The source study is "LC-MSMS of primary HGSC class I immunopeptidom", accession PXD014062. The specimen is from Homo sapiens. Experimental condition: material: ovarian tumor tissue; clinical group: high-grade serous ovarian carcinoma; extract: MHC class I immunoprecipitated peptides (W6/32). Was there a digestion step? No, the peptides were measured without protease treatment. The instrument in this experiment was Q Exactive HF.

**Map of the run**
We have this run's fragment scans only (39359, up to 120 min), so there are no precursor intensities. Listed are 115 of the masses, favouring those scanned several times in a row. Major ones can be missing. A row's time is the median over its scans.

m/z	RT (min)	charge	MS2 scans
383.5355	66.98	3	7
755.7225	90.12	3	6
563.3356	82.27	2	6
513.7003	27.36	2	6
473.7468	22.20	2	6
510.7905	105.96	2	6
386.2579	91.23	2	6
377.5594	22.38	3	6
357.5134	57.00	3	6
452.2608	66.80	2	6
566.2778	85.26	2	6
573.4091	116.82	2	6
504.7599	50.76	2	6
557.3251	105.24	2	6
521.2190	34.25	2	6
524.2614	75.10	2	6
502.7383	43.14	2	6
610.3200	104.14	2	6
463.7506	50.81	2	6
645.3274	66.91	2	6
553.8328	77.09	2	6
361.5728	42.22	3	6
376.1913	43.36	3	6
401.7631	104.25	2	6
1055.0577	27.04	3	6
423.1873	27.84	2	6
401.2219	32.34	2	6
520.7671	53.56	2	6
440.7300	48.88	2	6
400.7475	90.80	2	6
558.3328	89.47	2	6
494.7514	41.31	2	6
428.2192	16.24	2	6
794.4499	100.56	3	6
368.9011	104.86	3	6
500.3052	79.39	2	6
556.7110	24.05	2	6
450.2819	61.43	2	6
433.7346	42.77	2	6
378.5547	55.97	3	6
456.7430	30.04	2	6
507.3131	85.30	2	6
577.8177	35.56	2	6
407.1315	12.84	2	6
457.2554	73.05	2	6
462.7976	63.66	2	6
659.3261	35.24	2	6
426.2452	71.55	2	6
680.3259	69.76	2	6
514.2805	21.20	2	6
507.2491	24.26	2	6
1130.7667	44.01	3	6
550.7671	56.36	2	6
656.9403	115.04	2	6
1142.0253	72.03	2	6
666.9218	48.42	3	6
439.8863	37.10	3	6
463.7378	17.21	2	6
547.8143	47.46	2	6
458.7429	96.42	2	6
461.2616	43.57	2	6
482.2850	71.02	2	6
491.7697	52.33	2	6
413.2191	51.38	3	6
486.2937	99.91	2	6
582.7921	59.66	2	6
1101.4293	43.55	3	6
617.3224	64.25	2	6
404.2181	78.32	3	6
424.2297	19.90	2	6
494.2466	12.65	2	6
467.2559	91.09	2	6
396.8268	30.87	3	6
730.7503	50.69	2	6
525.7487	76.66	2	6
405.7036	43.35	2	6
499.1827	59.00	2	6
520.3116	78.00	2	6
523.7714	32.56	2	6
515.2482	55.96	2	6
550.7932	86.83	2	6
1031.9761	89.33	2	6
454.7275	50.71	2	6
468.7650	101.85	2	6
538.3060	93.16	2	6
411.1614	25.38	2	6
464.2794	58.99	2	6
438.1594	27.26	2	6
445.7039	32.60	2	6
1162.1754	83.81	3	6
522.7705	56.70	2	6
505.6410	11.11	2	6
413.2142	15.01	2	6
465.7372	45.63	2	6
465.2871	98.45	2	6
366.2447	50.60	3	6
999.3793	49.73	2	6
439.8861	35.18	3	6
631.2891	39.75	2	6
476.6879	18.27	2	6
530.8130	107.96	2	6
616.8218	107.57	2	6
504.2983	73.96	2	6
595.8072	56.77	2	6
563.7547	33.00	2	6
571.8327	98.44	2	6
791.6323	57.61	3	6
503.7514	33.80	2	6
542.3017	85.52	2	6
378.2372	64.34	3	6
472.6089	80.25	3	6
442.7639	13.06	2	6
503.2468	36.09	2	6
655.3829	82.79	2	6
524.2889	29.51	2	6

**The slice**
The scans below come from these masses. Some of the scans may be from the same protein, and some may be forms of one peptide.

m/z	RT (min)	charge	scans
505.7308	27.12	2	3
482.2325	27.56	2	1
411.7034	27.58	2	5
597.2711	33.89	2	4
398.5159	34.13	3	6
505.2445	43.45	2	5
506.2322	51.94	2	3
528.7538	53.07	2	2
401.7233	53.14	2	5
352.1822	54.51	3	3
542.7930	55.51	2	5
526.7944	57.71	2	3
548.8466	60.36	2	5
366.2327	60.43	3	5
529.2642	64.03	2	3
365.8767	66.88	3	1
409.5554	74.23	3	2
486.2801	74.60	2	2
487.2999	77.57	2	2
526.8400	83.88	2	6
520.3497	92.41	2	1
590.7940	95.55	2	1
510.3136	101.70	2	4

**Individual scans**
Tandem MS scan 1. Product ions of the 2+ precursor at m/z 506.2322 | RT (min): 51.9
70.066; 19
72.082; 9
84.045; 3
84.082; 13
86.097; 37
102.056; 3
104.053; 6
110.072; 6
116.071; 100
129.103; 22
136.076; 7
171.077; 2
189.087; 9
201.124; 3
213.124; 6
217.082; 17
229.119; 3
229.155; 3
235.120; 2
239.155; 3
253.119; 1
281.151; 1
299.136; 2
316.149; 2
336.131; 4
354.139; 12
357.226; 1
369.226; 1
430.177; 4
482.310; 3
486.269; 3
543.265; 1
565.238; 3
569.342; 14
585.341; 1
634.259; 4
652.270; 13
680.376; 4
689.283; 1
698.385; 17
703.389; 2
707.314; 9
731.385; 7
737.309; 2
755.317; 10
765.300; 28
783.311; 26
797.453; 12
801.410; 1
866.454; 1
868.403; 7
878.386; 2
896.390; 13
Peak annotations: imm(P) = 70.07; imm(E-18) = 84.05; imm(L/I) = 86.10; imm(E) = 102.06; imm(M) = 104.05; imm(H) = 110.07; y_1 = 116.07; a_2 = 189.09; b_2 = 217.08; y_2 = 229.16; int(HP) = 235.12; int(PNS) = 299.14; b_3-18 = 336.13; b_3 = 354.14; int(PNSM) = 430.18; y_5-18 = 543.27; b_5 = 565.24; b_6-18 = 634.26; b_6 = 652.27; a_7 = 755.32; b_7-18 = 765.30; b_7 = 783.31; a_8 = 868.40; b_8-18 = 878.39; b_8 = 896.39
Rank 1: SEHPNSMIP 0.99
From: Lipopolysaccharide-responsive and beige-like anchor protein (LRBA, P50851)

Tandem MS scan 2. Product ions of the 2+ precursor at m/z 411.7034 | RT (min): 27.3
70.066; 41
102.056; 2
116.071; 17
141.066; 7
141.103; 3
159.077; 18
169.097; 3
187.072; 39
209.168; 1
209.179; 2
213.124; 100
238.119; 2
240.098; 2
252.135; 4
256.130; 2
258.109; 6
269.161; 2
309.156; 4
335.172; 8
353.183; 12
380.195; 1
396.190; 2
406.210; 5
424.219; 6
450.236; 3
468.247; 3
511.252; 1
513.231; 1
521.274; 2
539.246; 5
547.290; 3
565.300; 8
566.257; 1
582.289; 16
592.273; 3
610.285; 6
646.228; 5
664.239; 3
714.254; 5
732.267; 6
Peak annotations: imm(P) = 70.07; y_1 = 116.07; int(AP-28) = 141.10; a_2 = 159.08; int(AP) = 169.10; b_2 = 187.07; y_2 = 213.12; int(PSA-18) = 238.12; b_3-18 = 240.10; int(PSA) = 256.13; b_3 = 258.11; y_4-18 = 353.18; y_5-18 = 450.24; y_5 = 468.25; a_6 = 511.25; b_6 = 539.25; y_6-18 = 547.29; y_6 = 565.30; a_7 = 582.29; b_7-18 = 592.27; b_7 = 610.29
Rank 1: DAAPPSAPP 0.85; alternatively GEAPPGTPP 0.05
The evidence is split between these peptides.
From: Regulating synaptic membrane exocytosis protein 1 (RIMS1, Q86UR5)

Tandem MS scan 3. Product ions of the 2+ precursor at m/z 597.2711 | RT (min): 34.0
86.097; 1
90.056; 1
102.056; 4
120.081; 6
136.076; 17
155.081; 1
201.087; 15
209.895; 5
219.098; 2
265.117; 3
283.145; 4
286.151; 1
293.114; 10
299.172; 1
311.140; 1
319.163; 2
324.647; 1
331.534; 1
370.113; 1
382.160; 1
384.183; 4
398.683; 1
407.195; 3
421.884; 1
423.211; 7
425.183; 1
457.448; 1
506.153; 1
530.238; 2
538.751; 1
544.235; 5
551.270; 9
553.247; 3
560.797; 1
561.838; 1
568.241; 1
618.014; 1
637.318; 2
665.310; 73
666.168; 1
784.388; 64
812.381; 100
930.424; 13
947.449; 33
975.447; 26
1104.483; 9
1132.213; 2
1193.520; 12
Peak annotations: y_1 = 90.06; imm(E) = 102.06; imm(F) = 120.08; imm(Y) = 136.08; y_2-18 = 201.09; y_2 = 219.10; int(YE-28) = 265.12; int(FY-28) = 283.15; b_2 = 286.15; int(YE) = 293.11; int(FY) = 311.14; b_5-17(2+) = 324.65; y_3 = 382.16; b_3 = 423.21; int(NFY) = 425.18; b_8-17(2+) = 544.24; b_4 = 551.27; a_5 = 637.32; b_5 = 665.31; a_6 = 784.39; b_6 = 812.38; a_7 = 947.45; b_7 = 975.45; b_8 = 1104.48
Rank 1: REHQNFYEA 0.99
From: Rho GTPase-activating protein 42 (ARHGAP42, A6NI28)

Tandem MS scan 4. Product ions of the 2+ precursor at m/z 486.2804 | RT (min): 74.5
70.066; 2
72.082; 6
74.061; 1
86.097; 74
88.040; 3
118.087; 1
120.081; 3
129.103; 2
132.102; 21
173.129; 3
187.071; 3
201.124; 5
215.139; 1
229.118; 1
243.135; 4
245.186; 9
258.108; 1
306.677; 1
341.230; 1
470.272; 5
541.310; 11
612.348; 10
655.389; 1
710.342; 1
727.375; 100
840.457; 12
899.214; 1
Peak annotations: imm(L/I) = 86.10; imm(D) = 88.04; y_1 = 132.10; int(AD) = 187.07; int(DL-28) = 201.12; int(DL) = 229.12; y_2 = 245.19; int(AAD) = 258.11; b_6(2+) = 306.68; b_3 = 341.23; b_4 = 470.27; b_5 = 541.31; b_6 = 612.35; b_7-17 = 710.34; b_7 = 727.38; b_8 = 840.46
Rank 1: RLAEAADLL 0.95
From: TPR and ankyrin repeat-containing protein 1 (TRANK1, O15050)

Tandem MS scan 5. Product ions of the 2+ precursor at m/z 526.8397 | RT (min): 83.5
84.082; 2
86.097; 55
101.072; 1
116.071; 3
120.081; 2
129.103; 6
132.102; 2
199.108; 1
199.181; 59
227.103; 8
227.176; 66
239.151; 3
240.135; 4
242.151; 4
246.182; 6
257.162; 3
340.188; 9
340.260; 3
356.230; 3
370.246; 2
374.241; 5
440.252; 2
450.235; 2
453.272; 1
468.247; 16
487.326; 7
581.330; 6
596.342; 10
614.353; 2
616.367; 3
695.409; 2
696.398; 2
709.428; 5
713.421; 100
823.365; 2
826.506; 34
Peak annotations: imm(K-17) = 84.08; imm(L/I) = 86.10; imm(Q) = 101.07; int(PE-28) = 199.11; a_2 = 199.18; int(PE) = 227.10; b_2 = 227.18; int(IQ) = 242.15; y_2 = 246.18; int(QK) = 257.16; int(IPE) = 340.19; b_3 = 340.26; y_3-18 = 356.23; int(IQK) = 370.25; y_3 = 374.24; int(IIPE) = 453.27; int(PEIQ) = 468.25; y_4 = 487.33; int(PEIQK) = 596.34; y_5 = 616.37; y_6-18 = 695.41; y_6-17 = 696.40; y_6 = 713.42; y_7 = 826.51
Rank 1: IIIPEIQKV 0.99
From: Exportin-2 (CSE1L, P55060)

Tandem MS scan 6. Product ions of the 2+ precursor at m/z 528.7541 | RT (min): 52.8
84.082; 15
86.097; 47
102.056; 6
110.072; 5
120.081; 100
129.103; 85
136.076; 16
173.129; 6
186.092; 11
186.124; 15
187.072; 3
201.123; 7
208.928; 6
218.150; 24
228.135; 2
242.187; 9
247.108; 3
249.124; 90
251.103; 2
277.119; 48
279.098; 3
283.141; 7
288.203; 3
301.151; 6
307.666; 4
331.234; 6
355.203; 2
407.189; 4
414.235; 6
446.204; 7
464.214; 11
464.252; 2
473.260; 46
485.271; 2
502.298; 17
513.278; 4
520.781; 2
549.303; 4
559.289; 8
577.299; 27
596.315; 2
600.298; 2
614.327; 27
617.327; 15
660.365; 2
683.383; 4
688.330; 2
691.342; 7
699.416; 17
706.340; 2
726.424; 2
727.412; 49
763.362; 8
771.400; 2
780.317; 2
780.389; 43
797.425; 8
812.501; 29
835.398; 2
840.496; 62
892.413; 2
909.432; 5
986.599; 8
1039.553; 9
Peak annotations: imm(K-17) = 84.08; imm(L/I) = 86.10; imm(E) = 102.06; imm(F) = 120.08; imm(Y) = 136.08; int(GK) = 186.12; y_2-17 = 187.07; int(IN) = 228.14; int(KI) = 242.19; a_2 = 249.12; int(YD-28) = 251.10; b_2 = 277.12; int(YD) = 279.10; int(DGK) = 301.15; int(DGKI) = 414.24; int(YDGK) = 464.21; y_5-17 = 485.27; y_5 = 502.30; y_6-17 = 600.30; y_6 = 617.33; y_7-17 = 763.36; y_7 = 780.39; b_7-18 = 835.40; y_8-17 = 892.41; y_8 = 909.43
Rank 1: FEYDGKINA 0.99
From: Neurolysin, mitochondrial (NLN, Q9BYT8)

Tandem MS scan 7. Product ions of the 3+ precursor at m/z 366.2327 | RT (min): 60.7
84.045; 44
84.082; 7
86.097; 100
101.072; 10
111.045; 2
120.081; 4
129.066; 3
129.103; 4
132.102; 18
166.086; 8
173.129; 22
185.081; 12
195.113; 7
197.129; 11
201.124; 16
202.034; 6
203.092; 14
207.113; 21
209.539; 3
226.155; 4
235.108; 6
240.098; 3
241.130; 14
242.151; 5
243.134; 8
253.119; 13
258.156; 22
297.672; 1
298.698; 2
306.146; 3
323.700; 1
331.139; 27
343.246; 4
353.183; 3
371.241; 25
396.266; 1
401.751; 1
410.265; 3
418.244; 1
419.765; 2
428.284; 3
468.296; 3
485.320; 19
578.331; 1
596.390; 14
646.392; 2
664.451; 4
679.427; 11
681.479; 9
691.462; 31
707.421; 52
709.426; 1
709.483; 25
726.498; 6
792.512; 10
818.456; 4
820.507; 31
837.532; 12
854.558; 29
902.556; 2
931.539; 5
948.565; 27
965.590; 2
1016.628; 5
Peak annotations: imm(Q-17) = 84.05; imm(K-17) = 84.08; imm(L/I) = 86.10; imm(Q) = 101.07; y_1 = 132.10; int(PK) = 226.16; b_2-17 = 241.13; y_2-18 = 242.15; y_2-17 = 243.13; b_2 = 258.16; b_5(2+) = 298.70; a_3 = 343.25; b_3 = 371.24; b_7-18(2+) = 410.27; b_4 = 468.30; b_5 = 596.39; b_6-18 = 691.46; y_6-17 = 709.43; b_7-17 = 820.51; b_7 = 837.53; b_8-17 = 948.57; b_8 = 965.59
Rank 1: TRIPKIQQL 0.99
From: Endoplasmic reticulum chaperone BiP (HSPA5, P11021)

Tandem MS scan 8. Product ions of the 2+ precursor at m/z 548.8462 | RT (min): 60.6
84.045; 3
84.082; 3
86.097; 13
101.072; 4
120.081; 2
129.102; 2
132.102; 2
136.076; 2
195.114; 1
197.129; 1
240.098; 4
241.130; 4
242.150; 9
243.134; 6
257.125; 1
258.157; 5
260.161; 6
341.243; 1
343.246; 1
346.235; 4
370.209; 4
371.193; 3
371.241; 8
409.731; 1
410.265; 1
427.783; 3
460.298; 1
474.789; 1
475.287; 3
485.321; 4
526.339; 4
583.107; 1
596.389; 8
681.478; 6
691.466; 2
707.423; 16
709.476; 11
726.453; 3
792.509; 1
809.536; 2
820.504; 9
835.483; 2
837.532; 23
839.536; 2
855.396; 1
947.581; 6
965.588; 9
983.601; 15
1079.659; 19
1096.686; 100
Same neutral mass as scan 7, in a different charge state and at about the same time. The peaks in common include scan 7's b_2, b_3, b_5, b_7, b_8 and y_1.
Peak annotations: imm(Q-17) = 84.05; imm(K-17) = 84.08; imm(L/I) = 86.10; imm(Q) = 101.07; y_1 = 132.10; b_2-17 = 241.13; y_2-18 = 242.15; y_2-17 = 243.13; b_2 = 258.16; y_2 = 260.16; a_3 = 343.25; b_6-18(2+) = 346.24; y_3-18 = 370.21; y_3-17 = 371.19; b_3 = 371.24; b_7-18(2+) = 410.27; b_8-17(2+) = 474.79; b_5 = 596.39; a_6 = 681.48; b_6-18 = 691.47; b_6 = 709.48; y_6 = 726.45; a_7 = 809.54; b_7-17 = 820.50; b_7 = 837.53; y_7 = 839.54; b_8-18 = 947.58; b_8 = 965.59; p = 1096.69
Rank 1: TRIPKIQQL 0.99
From: Endoplasmic reticulum chaperone BiP (HSPA5, P11021)

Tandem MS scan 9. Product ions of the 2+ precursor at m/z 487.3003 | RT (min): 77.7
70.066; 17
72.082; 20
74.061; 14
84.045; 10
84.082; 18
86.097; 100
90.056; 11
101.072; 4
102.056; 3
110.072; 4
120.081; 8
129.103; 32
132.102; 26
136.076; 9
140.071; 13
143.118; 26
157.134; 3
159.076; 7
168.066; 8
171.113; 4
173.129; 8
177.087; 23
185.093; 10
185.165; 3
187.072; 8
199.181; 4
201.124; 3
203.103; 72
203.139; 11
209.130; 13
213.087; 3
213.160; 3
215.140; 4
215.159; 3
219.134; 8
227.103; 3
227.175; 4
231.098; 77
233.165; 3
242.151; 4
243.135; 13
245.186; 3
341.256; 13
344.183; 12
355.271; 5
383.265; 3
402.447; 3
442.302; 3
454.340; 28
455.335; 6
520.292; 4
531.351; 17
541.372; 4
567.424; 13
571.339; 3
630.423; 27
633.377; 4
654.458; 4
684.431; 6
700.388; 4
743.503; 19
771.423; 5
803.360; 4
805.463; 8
Peak annotations: imm(V) = 72.08; a_1 = 74.06; imm(E-18) = 84.05; imm(K-17) = 84.08; imm(L/I) = 86.10; y_1 = 90.06; imm(E) = 102.06; y_2-18 = 159.08; int(LS-28) = 173.13; y_2 = 177.09; int(IV-28) = 185.17; int(IL-28) = 199.18; int(LS) = 201.12; a_2 = 203.10; b_2-18 = 213.09; int(IV) = 213.16; int(EI-28) = 215.14; int(IL) = 227.18; b_2 = 231.10; int(EI) = 243.14; int(IVK) = 341.26; b_3 = 344.18; int(KIL) = 355.27; int(KILS) = 442.30; int(IVKI) = 454.34; y_5 = 531.35; y_6 = 630.42; b_6 = 684.43; y_7 = 743.50
Rank 1: TEIVKILSA 0.99
From: Protein diaphanous homolog 2 (DIAPH2, O60879)

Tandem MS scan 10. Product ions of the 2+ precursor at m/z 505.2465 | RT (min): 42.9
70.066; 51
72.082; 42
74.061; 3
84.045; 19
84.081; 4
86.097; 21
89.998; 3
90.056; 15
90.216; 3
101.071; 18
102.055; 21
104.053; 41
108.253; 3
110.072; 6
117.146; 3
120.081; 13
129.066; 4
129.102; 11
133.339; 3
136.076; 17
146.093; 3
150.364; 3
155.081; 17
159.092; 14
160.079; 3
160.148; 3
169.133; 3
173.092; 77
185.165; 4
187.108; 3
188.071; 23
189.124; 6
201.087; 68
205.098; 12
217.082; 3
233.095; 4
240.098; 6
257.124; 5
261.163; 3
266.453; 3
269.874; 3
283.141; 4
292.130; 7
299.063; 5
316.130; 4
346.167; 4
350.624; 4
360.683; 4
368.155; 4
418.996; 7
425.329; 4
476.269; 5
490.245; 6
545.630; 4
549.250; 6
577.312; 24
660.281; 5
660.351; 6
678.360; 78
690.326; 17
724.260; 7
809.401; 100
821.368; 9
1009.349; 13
Peak annotations: imm(V) = 72.08; imm(T) = 74.06; imm(E-18) = 84.05; y_1 = 90.06; imm(E) = 102.06; imm(M) = 104.05; a_2 = 173.09; y_2 = 189.12; b_2 = 201.09; int(MT) = 233.10; y_4 = 476.27; int(MTTR) = 490.25; y_5 = 577.31; y_6-18 = 660.35; y_6 = 678.36; b_6 = 690.33; y_7 = 809.40; b_7 = 821.37
Rank 1: AEMTTRMVA 0.99
From: Proteasome subunit beta type-10 (PSMB10, P40306)

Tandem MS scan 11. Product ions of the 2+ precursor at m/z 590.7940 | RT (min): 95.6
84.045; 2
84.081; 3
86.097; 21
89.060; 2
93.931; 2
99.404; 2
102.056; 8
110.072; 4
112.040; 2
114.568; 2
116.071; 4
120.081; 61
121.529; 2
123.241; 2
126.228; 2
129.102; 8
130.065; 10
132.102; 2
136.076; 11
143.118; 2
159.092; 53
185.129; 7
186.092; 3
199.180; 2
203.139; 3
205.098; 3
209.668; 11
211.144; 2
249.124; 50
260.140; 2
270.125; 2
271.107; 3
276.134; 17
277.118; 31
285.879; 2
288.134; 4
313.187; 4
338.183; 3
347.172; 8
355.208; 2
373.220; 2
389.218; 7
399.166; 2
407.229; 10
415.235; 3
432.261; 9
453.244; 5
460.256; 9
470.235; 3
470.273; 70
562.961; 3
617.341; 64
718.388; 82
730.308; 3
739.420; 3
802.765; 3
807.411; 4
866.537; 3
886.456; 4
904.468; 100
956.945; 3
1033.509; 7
Peak annotations: imm(E-18) = 84.05; imm(E) = 102.06; y_1 = 116.07; imm(F) = 120.08; imm(W) = 159.09; a_2 = 249.12; int(WT-28) = 260.14; int(WT-18) = 270.13; b_2 = 277.12; int(WT) = 288.13; y_3-18 = 355.21; y_3 = 373.22; y_4-17 = 453.24; y_4 = 470.27; y_5 = 617.34; y_6 = 718.39; y_7-18 = 886.46; y_7 = 904.47; y_8 = 1033.51
Rank 1: FEWTFPTRP 0.99
From: 182 kDa tankyrase-1-binding protein (TNKS1BP1, Q9C0C2)

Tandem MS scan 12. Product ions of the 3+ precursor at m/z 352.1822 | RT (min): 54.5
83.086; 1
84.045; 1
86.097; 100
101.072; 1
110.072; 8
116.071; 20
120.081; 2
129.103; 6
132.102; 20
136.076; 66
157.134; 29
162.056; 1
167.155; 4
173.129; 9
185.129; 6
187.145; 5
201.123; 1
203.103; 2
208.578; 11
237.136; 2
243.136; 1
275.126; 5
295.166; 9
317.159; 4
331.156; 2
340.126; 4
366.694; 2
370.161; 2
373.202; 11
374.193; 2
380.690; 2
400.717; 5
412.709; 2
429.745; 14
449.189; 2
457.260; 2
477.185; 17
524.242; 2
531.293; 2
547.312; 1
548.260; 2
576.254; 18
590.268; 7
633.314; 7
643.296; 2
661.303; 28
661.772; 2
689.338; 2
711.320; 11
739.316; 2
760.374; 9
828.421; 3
Peak annotations: imm(L/I) = 86.10; imm(H) = 110.07; y_1 = 132.10; imm(Y) = 136.08; a_2 = 157.13; int(LS-28) = 173.13; b_2 = 185.13; int(LS) = 201.12; int(HV) = 237.14; int(HH) = 275.13; y_2 = 295.17; b_6(2+) = 331.16; int(SDH) = 340.13; int(HHV) = 374.19; b_7(2+) = 380.69; int(SDHH) = 477.19; b_5 = 524.24; y_4 = 531.29; a_6 = 633.31; b_6-18 = 643.30; b_6 = 661.30; b_7 = 760.37
Rank 1: ALSDHHVYL 0.98
From: Fructose-bisphosphate aldolase C (ALDOC, P09972)

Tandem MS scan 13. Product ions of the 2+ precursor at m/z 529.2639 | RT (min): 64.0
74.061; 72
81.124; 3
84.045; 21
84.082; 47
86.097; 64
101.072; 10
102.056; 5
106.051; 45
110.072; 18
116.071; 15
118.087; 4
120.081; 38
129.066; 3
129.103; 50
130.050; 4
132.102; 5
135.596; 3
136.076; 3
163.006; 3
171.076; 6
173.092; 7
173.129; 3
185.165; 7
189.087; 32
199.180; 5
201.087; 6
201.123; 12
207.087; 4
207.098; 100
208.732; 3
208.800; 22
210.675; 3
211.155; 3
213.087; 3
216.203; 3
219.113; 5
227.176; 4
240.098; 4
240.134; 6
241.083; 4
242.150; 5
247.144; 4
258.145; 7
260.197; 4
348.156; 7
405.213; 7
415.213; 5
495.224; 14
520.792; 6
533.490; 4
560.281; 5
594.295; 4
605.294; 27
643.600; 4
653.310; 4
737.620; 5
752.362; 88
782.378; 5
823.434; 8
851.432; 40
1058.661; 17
Peak annotations: imm(T) = 74.06; imm(E-18) = 84.05; imm(K-17) = 84.08; imm(E) = 102.06; y_1 = 106.05; imm(F) = 120.08; int(AE-28) = 173.09; int(VT-28) = 173.13; y_2-18 = 189.09; int(AE) = 201.09; int(VT) = 201.12; y_2 = 207.10; int(FA) = 219.11; b_2-18 = 240.13; int(FV) = 247.14; b_2 = 258.15; int(EFA) = 348.16; b_3 = 405.21; int(FAEF) = 495.22; b_5 = 605.29; y_6 = 653.31; b_6 = 752.36; y_7-18 = 782.38; a_7 = 823.43; b_7 = 851.43
Rank 1: KEFAEFVTS 0.99
From: Ras GTPase-activating protein nGAP (RASAL2, Q9UJF2)

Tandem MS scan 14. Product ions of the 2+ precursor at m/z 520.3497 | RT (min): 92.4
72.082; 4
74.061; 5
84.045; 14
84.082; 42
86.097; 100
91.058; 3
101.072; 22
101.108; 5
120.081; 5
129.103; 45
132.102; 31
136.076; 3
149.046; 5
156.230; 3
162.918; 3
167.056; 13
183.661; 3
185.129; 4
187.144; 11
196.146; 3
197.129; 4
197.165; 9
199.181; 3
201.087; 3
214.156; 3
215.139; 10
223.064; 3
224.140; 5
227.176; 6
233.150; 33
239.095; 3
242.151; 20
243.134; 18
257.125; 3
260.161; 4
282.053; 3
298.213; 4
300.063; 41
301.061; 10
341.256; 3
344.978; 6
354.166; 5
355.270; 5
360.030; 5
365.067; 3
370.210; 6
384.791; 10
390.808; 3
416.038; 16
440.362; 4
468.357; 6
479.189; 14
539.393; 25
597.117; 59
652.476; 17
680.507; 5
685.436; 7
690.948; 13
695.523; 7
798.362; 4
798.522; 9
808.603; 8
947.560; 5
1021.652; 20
Peak annotations: imm(Q-17) = 84.05; imm(K-17) = 84.08; imm(L/I) = 86.10; imm(Q) = 101.07; a_1 = 101.11; y_1 = 132.10; y_2-18 = 242.15; y_2-17 = 243.13; y_2 = 260.16; int(ILA) = 298.21; b_3 = 355.27; y_3-18 = 370.21; a_4 = 440.36; b_4 = 468.36; b_5 = 539.39; b_6 = 652.48
Rank 1: KIILAIQQL 0.99
From: TPR and ankyrin repeat-containing protein 1 (TRANK1, O15050)

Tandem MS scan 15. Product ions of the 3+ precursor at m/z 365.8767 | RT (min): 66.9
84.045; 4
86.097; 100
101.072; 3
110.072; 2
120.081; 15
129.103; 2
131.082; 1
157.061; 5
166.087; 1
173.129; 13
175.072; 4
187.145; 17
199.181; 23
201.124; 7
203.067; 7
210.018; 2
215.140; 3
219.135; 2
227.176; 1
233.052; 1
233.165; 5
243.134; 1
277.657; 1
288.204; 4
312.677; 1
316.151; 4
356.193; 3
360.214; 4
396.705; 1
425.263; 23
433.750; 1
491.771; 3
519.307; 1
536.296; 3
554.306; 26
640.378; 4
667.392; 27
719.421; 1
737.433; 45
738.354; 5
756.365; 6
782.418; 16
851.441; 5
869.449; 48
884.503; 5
Peak annotations: imm(E-18) = 84.05; imm(L/I) = 86.10; imm(H) = 110.07; int(IS-28) = 173.13; int(SD-28) = 175.07; a_2 = 199.18; int(IS) = 201.12; int(SD) = 203.07; int(LE-28) = 215.14; b_2 = 227.18; int(LE) = 243.13; y_4(2+) = 277.66; y_2 = 288.20; int(ISD) = 316.15; y_3 = 425.26; y_8(2+) = 491.77; y_4-18 = 536.30; y_4 = 554.31; y_5 = 667.39; y_6 = 782.42; y_7-18 = 851.44; y_7 = 869.45
Rank 1: LISDLEHRL 0.99
From: Tripartite motif-containing protein 5 (TRIM5, Q9C035)

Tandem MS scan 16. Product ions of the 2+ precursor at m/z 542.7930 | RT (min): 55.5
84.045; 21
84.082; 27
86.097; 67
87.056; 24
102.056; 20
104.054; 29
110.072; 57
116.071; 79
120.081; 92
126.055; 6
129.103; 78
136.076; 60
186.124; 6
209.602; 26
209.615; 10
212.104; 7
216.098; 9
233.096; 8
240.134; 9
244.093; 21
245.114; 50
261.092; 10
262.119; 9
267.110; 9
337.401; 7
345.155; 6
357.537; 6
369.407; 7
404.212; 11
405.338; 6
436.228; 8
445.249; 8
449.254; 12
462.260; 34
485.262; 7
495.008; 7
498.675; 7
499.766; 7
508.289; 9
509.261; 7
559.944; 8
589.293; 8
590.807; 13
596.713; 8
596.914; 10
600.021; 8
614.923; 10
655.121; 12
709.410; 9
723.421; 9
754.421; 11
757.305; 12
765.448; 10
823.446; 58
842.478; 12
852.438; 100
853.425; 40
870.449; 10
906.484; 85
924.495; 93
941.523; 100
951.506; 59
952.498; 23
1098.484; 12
Peak annotations: none
Rank 1: none found

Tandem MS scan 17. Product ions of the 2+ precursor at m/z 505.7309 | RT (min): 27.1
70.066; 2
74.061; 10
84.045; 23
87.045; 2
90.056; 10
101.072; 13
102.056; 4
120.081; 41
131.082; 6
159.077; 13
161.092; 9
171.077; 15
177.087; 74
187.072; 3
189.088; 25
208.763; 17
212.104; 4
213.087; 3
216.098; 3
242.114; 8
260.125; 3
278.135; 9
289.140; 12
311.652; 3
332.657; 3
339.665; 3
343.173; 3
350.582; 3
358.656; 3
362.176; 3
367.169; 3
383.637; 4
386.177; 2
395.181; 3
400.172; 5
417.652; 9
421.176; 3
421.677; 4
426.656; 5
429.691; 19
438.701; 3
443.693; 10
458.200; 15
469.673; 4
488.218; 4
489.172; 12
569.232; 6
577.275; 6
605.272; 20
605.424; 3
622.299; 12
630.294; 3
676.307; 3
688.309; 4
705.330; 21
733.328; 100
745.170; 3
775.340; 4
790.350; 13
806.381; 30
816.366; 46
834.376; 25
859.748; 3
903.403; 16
Peak annotations: imm(T) = 74.06; imm(E-18) = 84.05; y_1 = 90.06; imm(Q) = 101.07; imm(E) = 102.06; imm(F) = 120.08; a_2 = 159.08; int(TS-28) = 161.09; int(TS-18) = 171.08; y_2 = 177.09; b_2 = 187.07; int(TS) = 189.09; y_3-18 = 260.13; y_3 = 278.14; b_3 = 343.17; b_6-17(2+) = 358.66; b_6(2+) = 367.17; b_4 = 458.20; a_5 = 577.28; b_5 = 605.27; a_6 = 705.33; b_6 = 733.33; y_7-18 = 806.38; b_7-18 = 816.37; b_7 = 834.38; b_8-18 = 903.40
Rank 1: GERDFQTSA 0.99
From: KAT8 regulatory NSL complex subunit 3 (KANSL3, Q9P2N6)

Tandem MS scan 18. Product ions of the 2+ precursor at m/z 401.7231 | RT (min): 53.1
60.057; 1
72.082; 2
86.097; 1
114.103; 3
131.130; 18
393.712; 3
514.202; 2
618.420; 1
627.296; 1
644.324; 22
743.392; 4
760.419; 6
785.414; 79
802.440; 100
Peak annotations: none
Rank 1: not identified

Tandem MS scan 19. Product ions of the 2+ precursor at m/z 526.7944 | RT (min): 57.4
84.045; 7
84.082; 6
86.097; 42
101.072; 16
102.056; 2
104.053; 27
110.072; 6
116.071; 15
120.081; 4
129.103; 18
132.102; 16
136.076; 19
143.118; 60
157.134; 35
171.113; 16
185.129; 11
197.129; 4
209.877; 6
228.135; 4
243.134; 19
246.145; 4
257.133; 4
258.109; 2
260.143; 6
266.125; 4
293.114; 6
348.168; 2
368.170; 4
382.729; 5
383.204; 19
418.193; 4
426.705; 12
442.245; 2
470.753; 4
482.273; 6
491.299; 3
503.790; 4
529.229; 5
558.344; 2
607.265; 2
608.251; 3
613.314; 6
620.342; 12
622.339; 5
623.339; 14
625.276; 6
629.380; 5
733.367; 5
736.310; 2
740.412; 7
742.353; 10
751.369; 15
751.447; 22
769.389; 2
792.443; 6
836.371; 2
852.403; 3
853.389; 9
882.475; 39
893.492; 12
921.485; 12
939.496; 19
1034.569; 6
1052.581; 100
Peak annotations: imm(E-18) = 84.05; imm(K-17) = 84.08; imm(L/I) = 86.10; imm(E) = 102.06; imm(M) = 104.05; y_1 = 132.10; imm(Y) = 136.08; a_2 = 143.12; b_2 = 171.11; y_2-18 = 243.13; int(KKAY) = 491.30; b_5 = 558.34; y_5 = 623.34; b_6 = 629.38; b_7 = 792.44; y_7 = 882.48; a_8 = 893.49; b_8 = 921.49; p = 1052.58
Rank 1: GLMKKAYEL 0.75; alternatively GIMKKAYEL 0.25
The I/L forms fit the peaks equally well.
From: Myocyte-specific enhancer factor 2C (MEF2C, Q06413) (or a close relative)
Further peaks fit a co-eluting peptide: ALQEMVHQV/2 at m/z 527.77, with b_2 = 185.13; y_2 = 246.15; y_3 = 383.20; y_4 = 482.27; y_5 = 613.31; y_6 = 742.35

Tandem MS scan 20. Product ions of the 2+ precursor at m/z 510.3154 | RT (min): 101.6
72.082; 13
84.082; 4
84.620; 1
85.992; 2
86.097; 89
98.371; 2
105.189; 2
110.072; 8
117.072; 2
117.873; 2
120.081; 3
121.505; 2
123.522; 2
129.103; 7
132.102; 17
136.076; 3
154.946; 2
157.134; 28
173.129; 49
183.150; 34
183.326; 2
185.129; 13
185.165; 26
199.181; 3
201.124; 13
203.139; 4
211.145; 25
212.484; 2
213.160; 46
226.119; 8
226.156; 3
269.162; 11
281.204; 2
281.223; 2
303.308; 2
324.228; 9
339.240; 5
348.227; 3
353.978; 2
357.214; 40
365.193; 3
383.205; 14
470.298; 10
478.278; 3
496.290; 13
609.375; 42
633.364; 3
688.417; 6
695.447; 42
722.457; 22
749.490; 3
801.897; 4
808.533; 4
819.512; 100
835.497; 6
Peak annotations: imm(L/I) = 86.10; imm(H) = 110.07; y_1 = 132.10; a_2 = 173.13; int(IP-28) = 183.15; b_2 = 201.12; int(IP) = 211.15; y_2 = 269.16; int(IPL) = 324.23; y_3-18 = 365.19; y_3 = 383.21; y_4-18 = 478.28; y_4 = 496.29; y_5 = 609.38; int(PLLINH) = 688.42; y_6 = 722.46; y_7 = 819.51
Rank 1: SIPLLINHL 0.99
From: Exportin-2 (CSE1L, P55060)
Further peaks fit a co-eluting peptide: VLIPKLPQL/2 at m/z 510.84, with b_2 = 213.16; y_3 = 357.21; y_4 = 470.30; y_6 = 695.45; y_7 = 808.53

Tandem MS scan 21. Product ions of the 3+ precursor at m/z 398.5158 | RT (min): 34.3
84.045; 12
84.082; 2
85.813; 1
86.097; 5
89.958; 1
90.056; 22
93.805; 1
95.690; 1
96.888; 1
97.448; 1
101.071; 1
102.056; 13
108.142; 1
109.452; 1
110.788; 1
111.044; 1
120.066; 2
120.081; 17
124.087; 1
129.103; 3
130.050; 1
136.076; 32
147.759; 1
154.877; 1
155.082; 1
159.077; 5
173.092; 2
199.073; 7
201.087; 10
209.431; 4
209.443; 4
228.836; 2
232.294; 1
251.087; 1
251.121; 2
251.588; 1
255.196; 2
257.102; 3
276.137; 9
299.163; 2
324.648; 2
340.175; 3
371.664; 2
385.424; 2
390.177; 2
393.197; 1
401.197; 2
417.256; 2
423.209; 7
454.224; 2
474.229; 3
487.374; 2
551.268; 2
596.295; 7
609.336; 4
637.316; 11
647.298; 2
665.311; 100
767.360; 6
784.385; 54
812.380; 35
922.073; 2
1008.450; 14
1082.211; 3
The same neutral mass as scan 3, at another charge and at about the same time. Shared peaks include that scan's b_3, b_4, b_5, b_6 and y_1.
Peak annotations: imm(E-18) = 84.05; y_1 = 90.06; imm(Q) = 101.07; imm(E) = 102.06; imm(F) = 120.08; imm(Y) = 136.08; y_2-18 = 201.09; b_4(2+) = 276.14; b_5-17(2+) = 324.65; int(QNF) = 390.18; b_3 = 423.21; b_4 = 551.27; a_5 = 637.32; b_5-18 = 647.30; b_5 = 665.31; a_6 = 784.39; b_6 = 812.38
Rank 1: REHQNFYEA 0.99
From: Rho GTPase-activating protein 42 (ARHGAP42, A6NI28)

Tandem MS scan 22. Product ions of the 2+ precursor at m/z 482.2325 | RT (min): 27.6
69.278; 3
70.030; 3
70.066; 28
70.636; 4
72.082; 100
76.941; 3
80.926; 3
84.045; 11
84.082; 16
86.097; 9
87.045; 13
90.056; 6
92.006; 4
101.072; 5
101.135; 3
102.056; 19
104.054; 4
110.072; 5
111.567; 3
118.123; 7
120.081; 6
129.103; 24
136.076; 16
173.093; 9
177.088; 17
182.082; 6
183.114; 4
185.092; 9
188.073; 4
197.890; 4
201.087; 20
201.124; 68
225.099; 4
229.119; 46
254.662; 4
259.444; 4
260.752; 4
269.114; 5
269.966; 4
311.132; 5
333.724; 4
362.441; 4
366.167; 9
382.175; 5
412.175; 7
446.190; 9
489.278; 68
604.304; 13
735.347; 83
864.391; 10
Peak annotations: imm(V) = 72.08; imm(E-18) = 84.05; y_1 = 90.06; imm(E) = 102.06; imm(M) = 104.05; a_2 = 201.12; b_2 = 229.12; y_5 = 489.28; y_6 = 604.30; y_7 = 735.35; y_8 = 864.39
Rank 1: VEMDTRAAA 0.99
From: Leukocyte immunoglobulin-like receptor subfamily B member 2 (LILRB2, Q8N423)

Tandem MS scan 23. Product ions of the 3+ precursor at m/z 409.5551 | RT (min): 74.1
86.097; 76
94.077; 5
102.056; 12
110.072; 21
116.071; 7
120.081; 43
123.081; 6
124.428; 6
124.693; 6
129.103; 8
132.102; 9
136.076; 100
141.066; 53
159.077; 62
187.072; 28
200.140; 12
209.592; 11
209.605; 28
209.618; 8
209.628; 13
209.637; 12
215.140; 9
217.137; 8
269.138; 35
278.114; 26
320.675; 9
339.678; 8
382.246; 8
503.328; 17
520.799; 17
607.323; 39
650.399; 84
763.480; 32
Peak annotations: imm(L/I) = 86.10; imm(E) = 102.06; imm(F) = 120.08; y_1 = 132.10; imm(Y) = 136.08; a_2 = 159.08; b_2 = 187.07; y_3-17(2+) = 200.14; int(YN) = 278.11; y_6(2+) = 382.25; y_4 = 503.33; y_8(2+) = 520.80; y_5 = 650.40; y_6 = 763.48
Rank 1: GEYNLFSRKI 0.99
From: Protein TASOR (TASOR, Q9UK61)

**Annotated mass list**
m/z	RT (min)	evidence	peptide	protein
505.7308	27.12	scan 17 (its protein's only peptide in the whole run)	GERDFQTSA	KANSL3 (rests on one peptide)
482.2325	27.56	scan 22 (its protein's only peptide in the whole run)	VEMDTRAAA	LILRB2 (rests on one peptide)
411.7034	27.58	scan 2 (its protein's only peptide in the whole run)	DAAPPSAPP	RIMS1 (rests on one peptide)
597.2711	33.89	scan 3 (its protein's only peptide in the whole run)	REHQNFYEA	ARHGAP42 (rests on one peptide)
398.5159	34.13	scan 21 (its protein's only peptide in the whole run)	REHQNFYEA	ARHGAP42 (rests on one peptide)
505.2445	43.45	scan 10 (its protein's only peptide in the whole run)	AEMTTRMVA	PSMB10 (rests on one peptide)
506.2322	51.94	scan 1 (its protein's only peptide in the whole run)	SEHPNSMIP	LRBA (rests on one peptide)
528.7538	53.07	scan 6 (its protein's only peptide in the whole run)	FEYDGKINA	NLN (rests on one peptide)
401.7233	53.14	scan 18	no label	-
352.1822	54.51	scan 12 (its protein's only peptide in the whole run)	ALSDHHVYL	ALDOC (rests on one peptide)
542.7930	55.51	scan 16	no label	-
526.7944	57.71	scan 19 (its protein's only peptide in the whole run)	GLMKKAYEL (I or L uncertain)	MEF2C (or a close relative) (rests on one peptide)
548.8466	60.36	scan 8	TRIPKIQQL	HSPA5
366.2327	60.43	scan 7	TRIPKIQQL	HSPA5
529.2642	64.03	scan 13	KEFAEFVTS	RASAL2
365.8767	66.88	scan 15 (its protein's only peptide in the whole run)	LISDLEHRL	TRIM5 (rests on one peptide)
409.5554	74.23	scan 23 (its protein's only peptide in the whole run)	GEYNLFSRKI	TASOR (rests on one peptide)
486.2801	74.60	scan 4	RLAEAADLL	TRANK1
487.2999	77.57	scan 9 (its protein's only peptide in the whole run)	TEIVKILSA	DIAPH2 (rests on one peptide)
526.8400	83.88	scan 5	IIIPEIQKV	CSE1L
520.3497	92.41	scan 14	KIILAIQQL	TRANK1
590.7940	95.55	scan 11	FEWTFPTRP	TNKS1BP1
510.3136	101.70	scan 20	SIPLLINHL	CSE1L

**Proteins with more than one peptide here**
- Scans 4 and 14: 2 peptides of TPR and ankyrin repeat-containing protein 1 (TRANK1, O15050). These scans cover residues 814-822 and 1904-1912 of its 2925 residues.
- Scans 5 and 20: 2 peptides of Exportin-2 (CSE1L, P55060). These scans cover residues 503-511 and 825-833 of its 971 residues.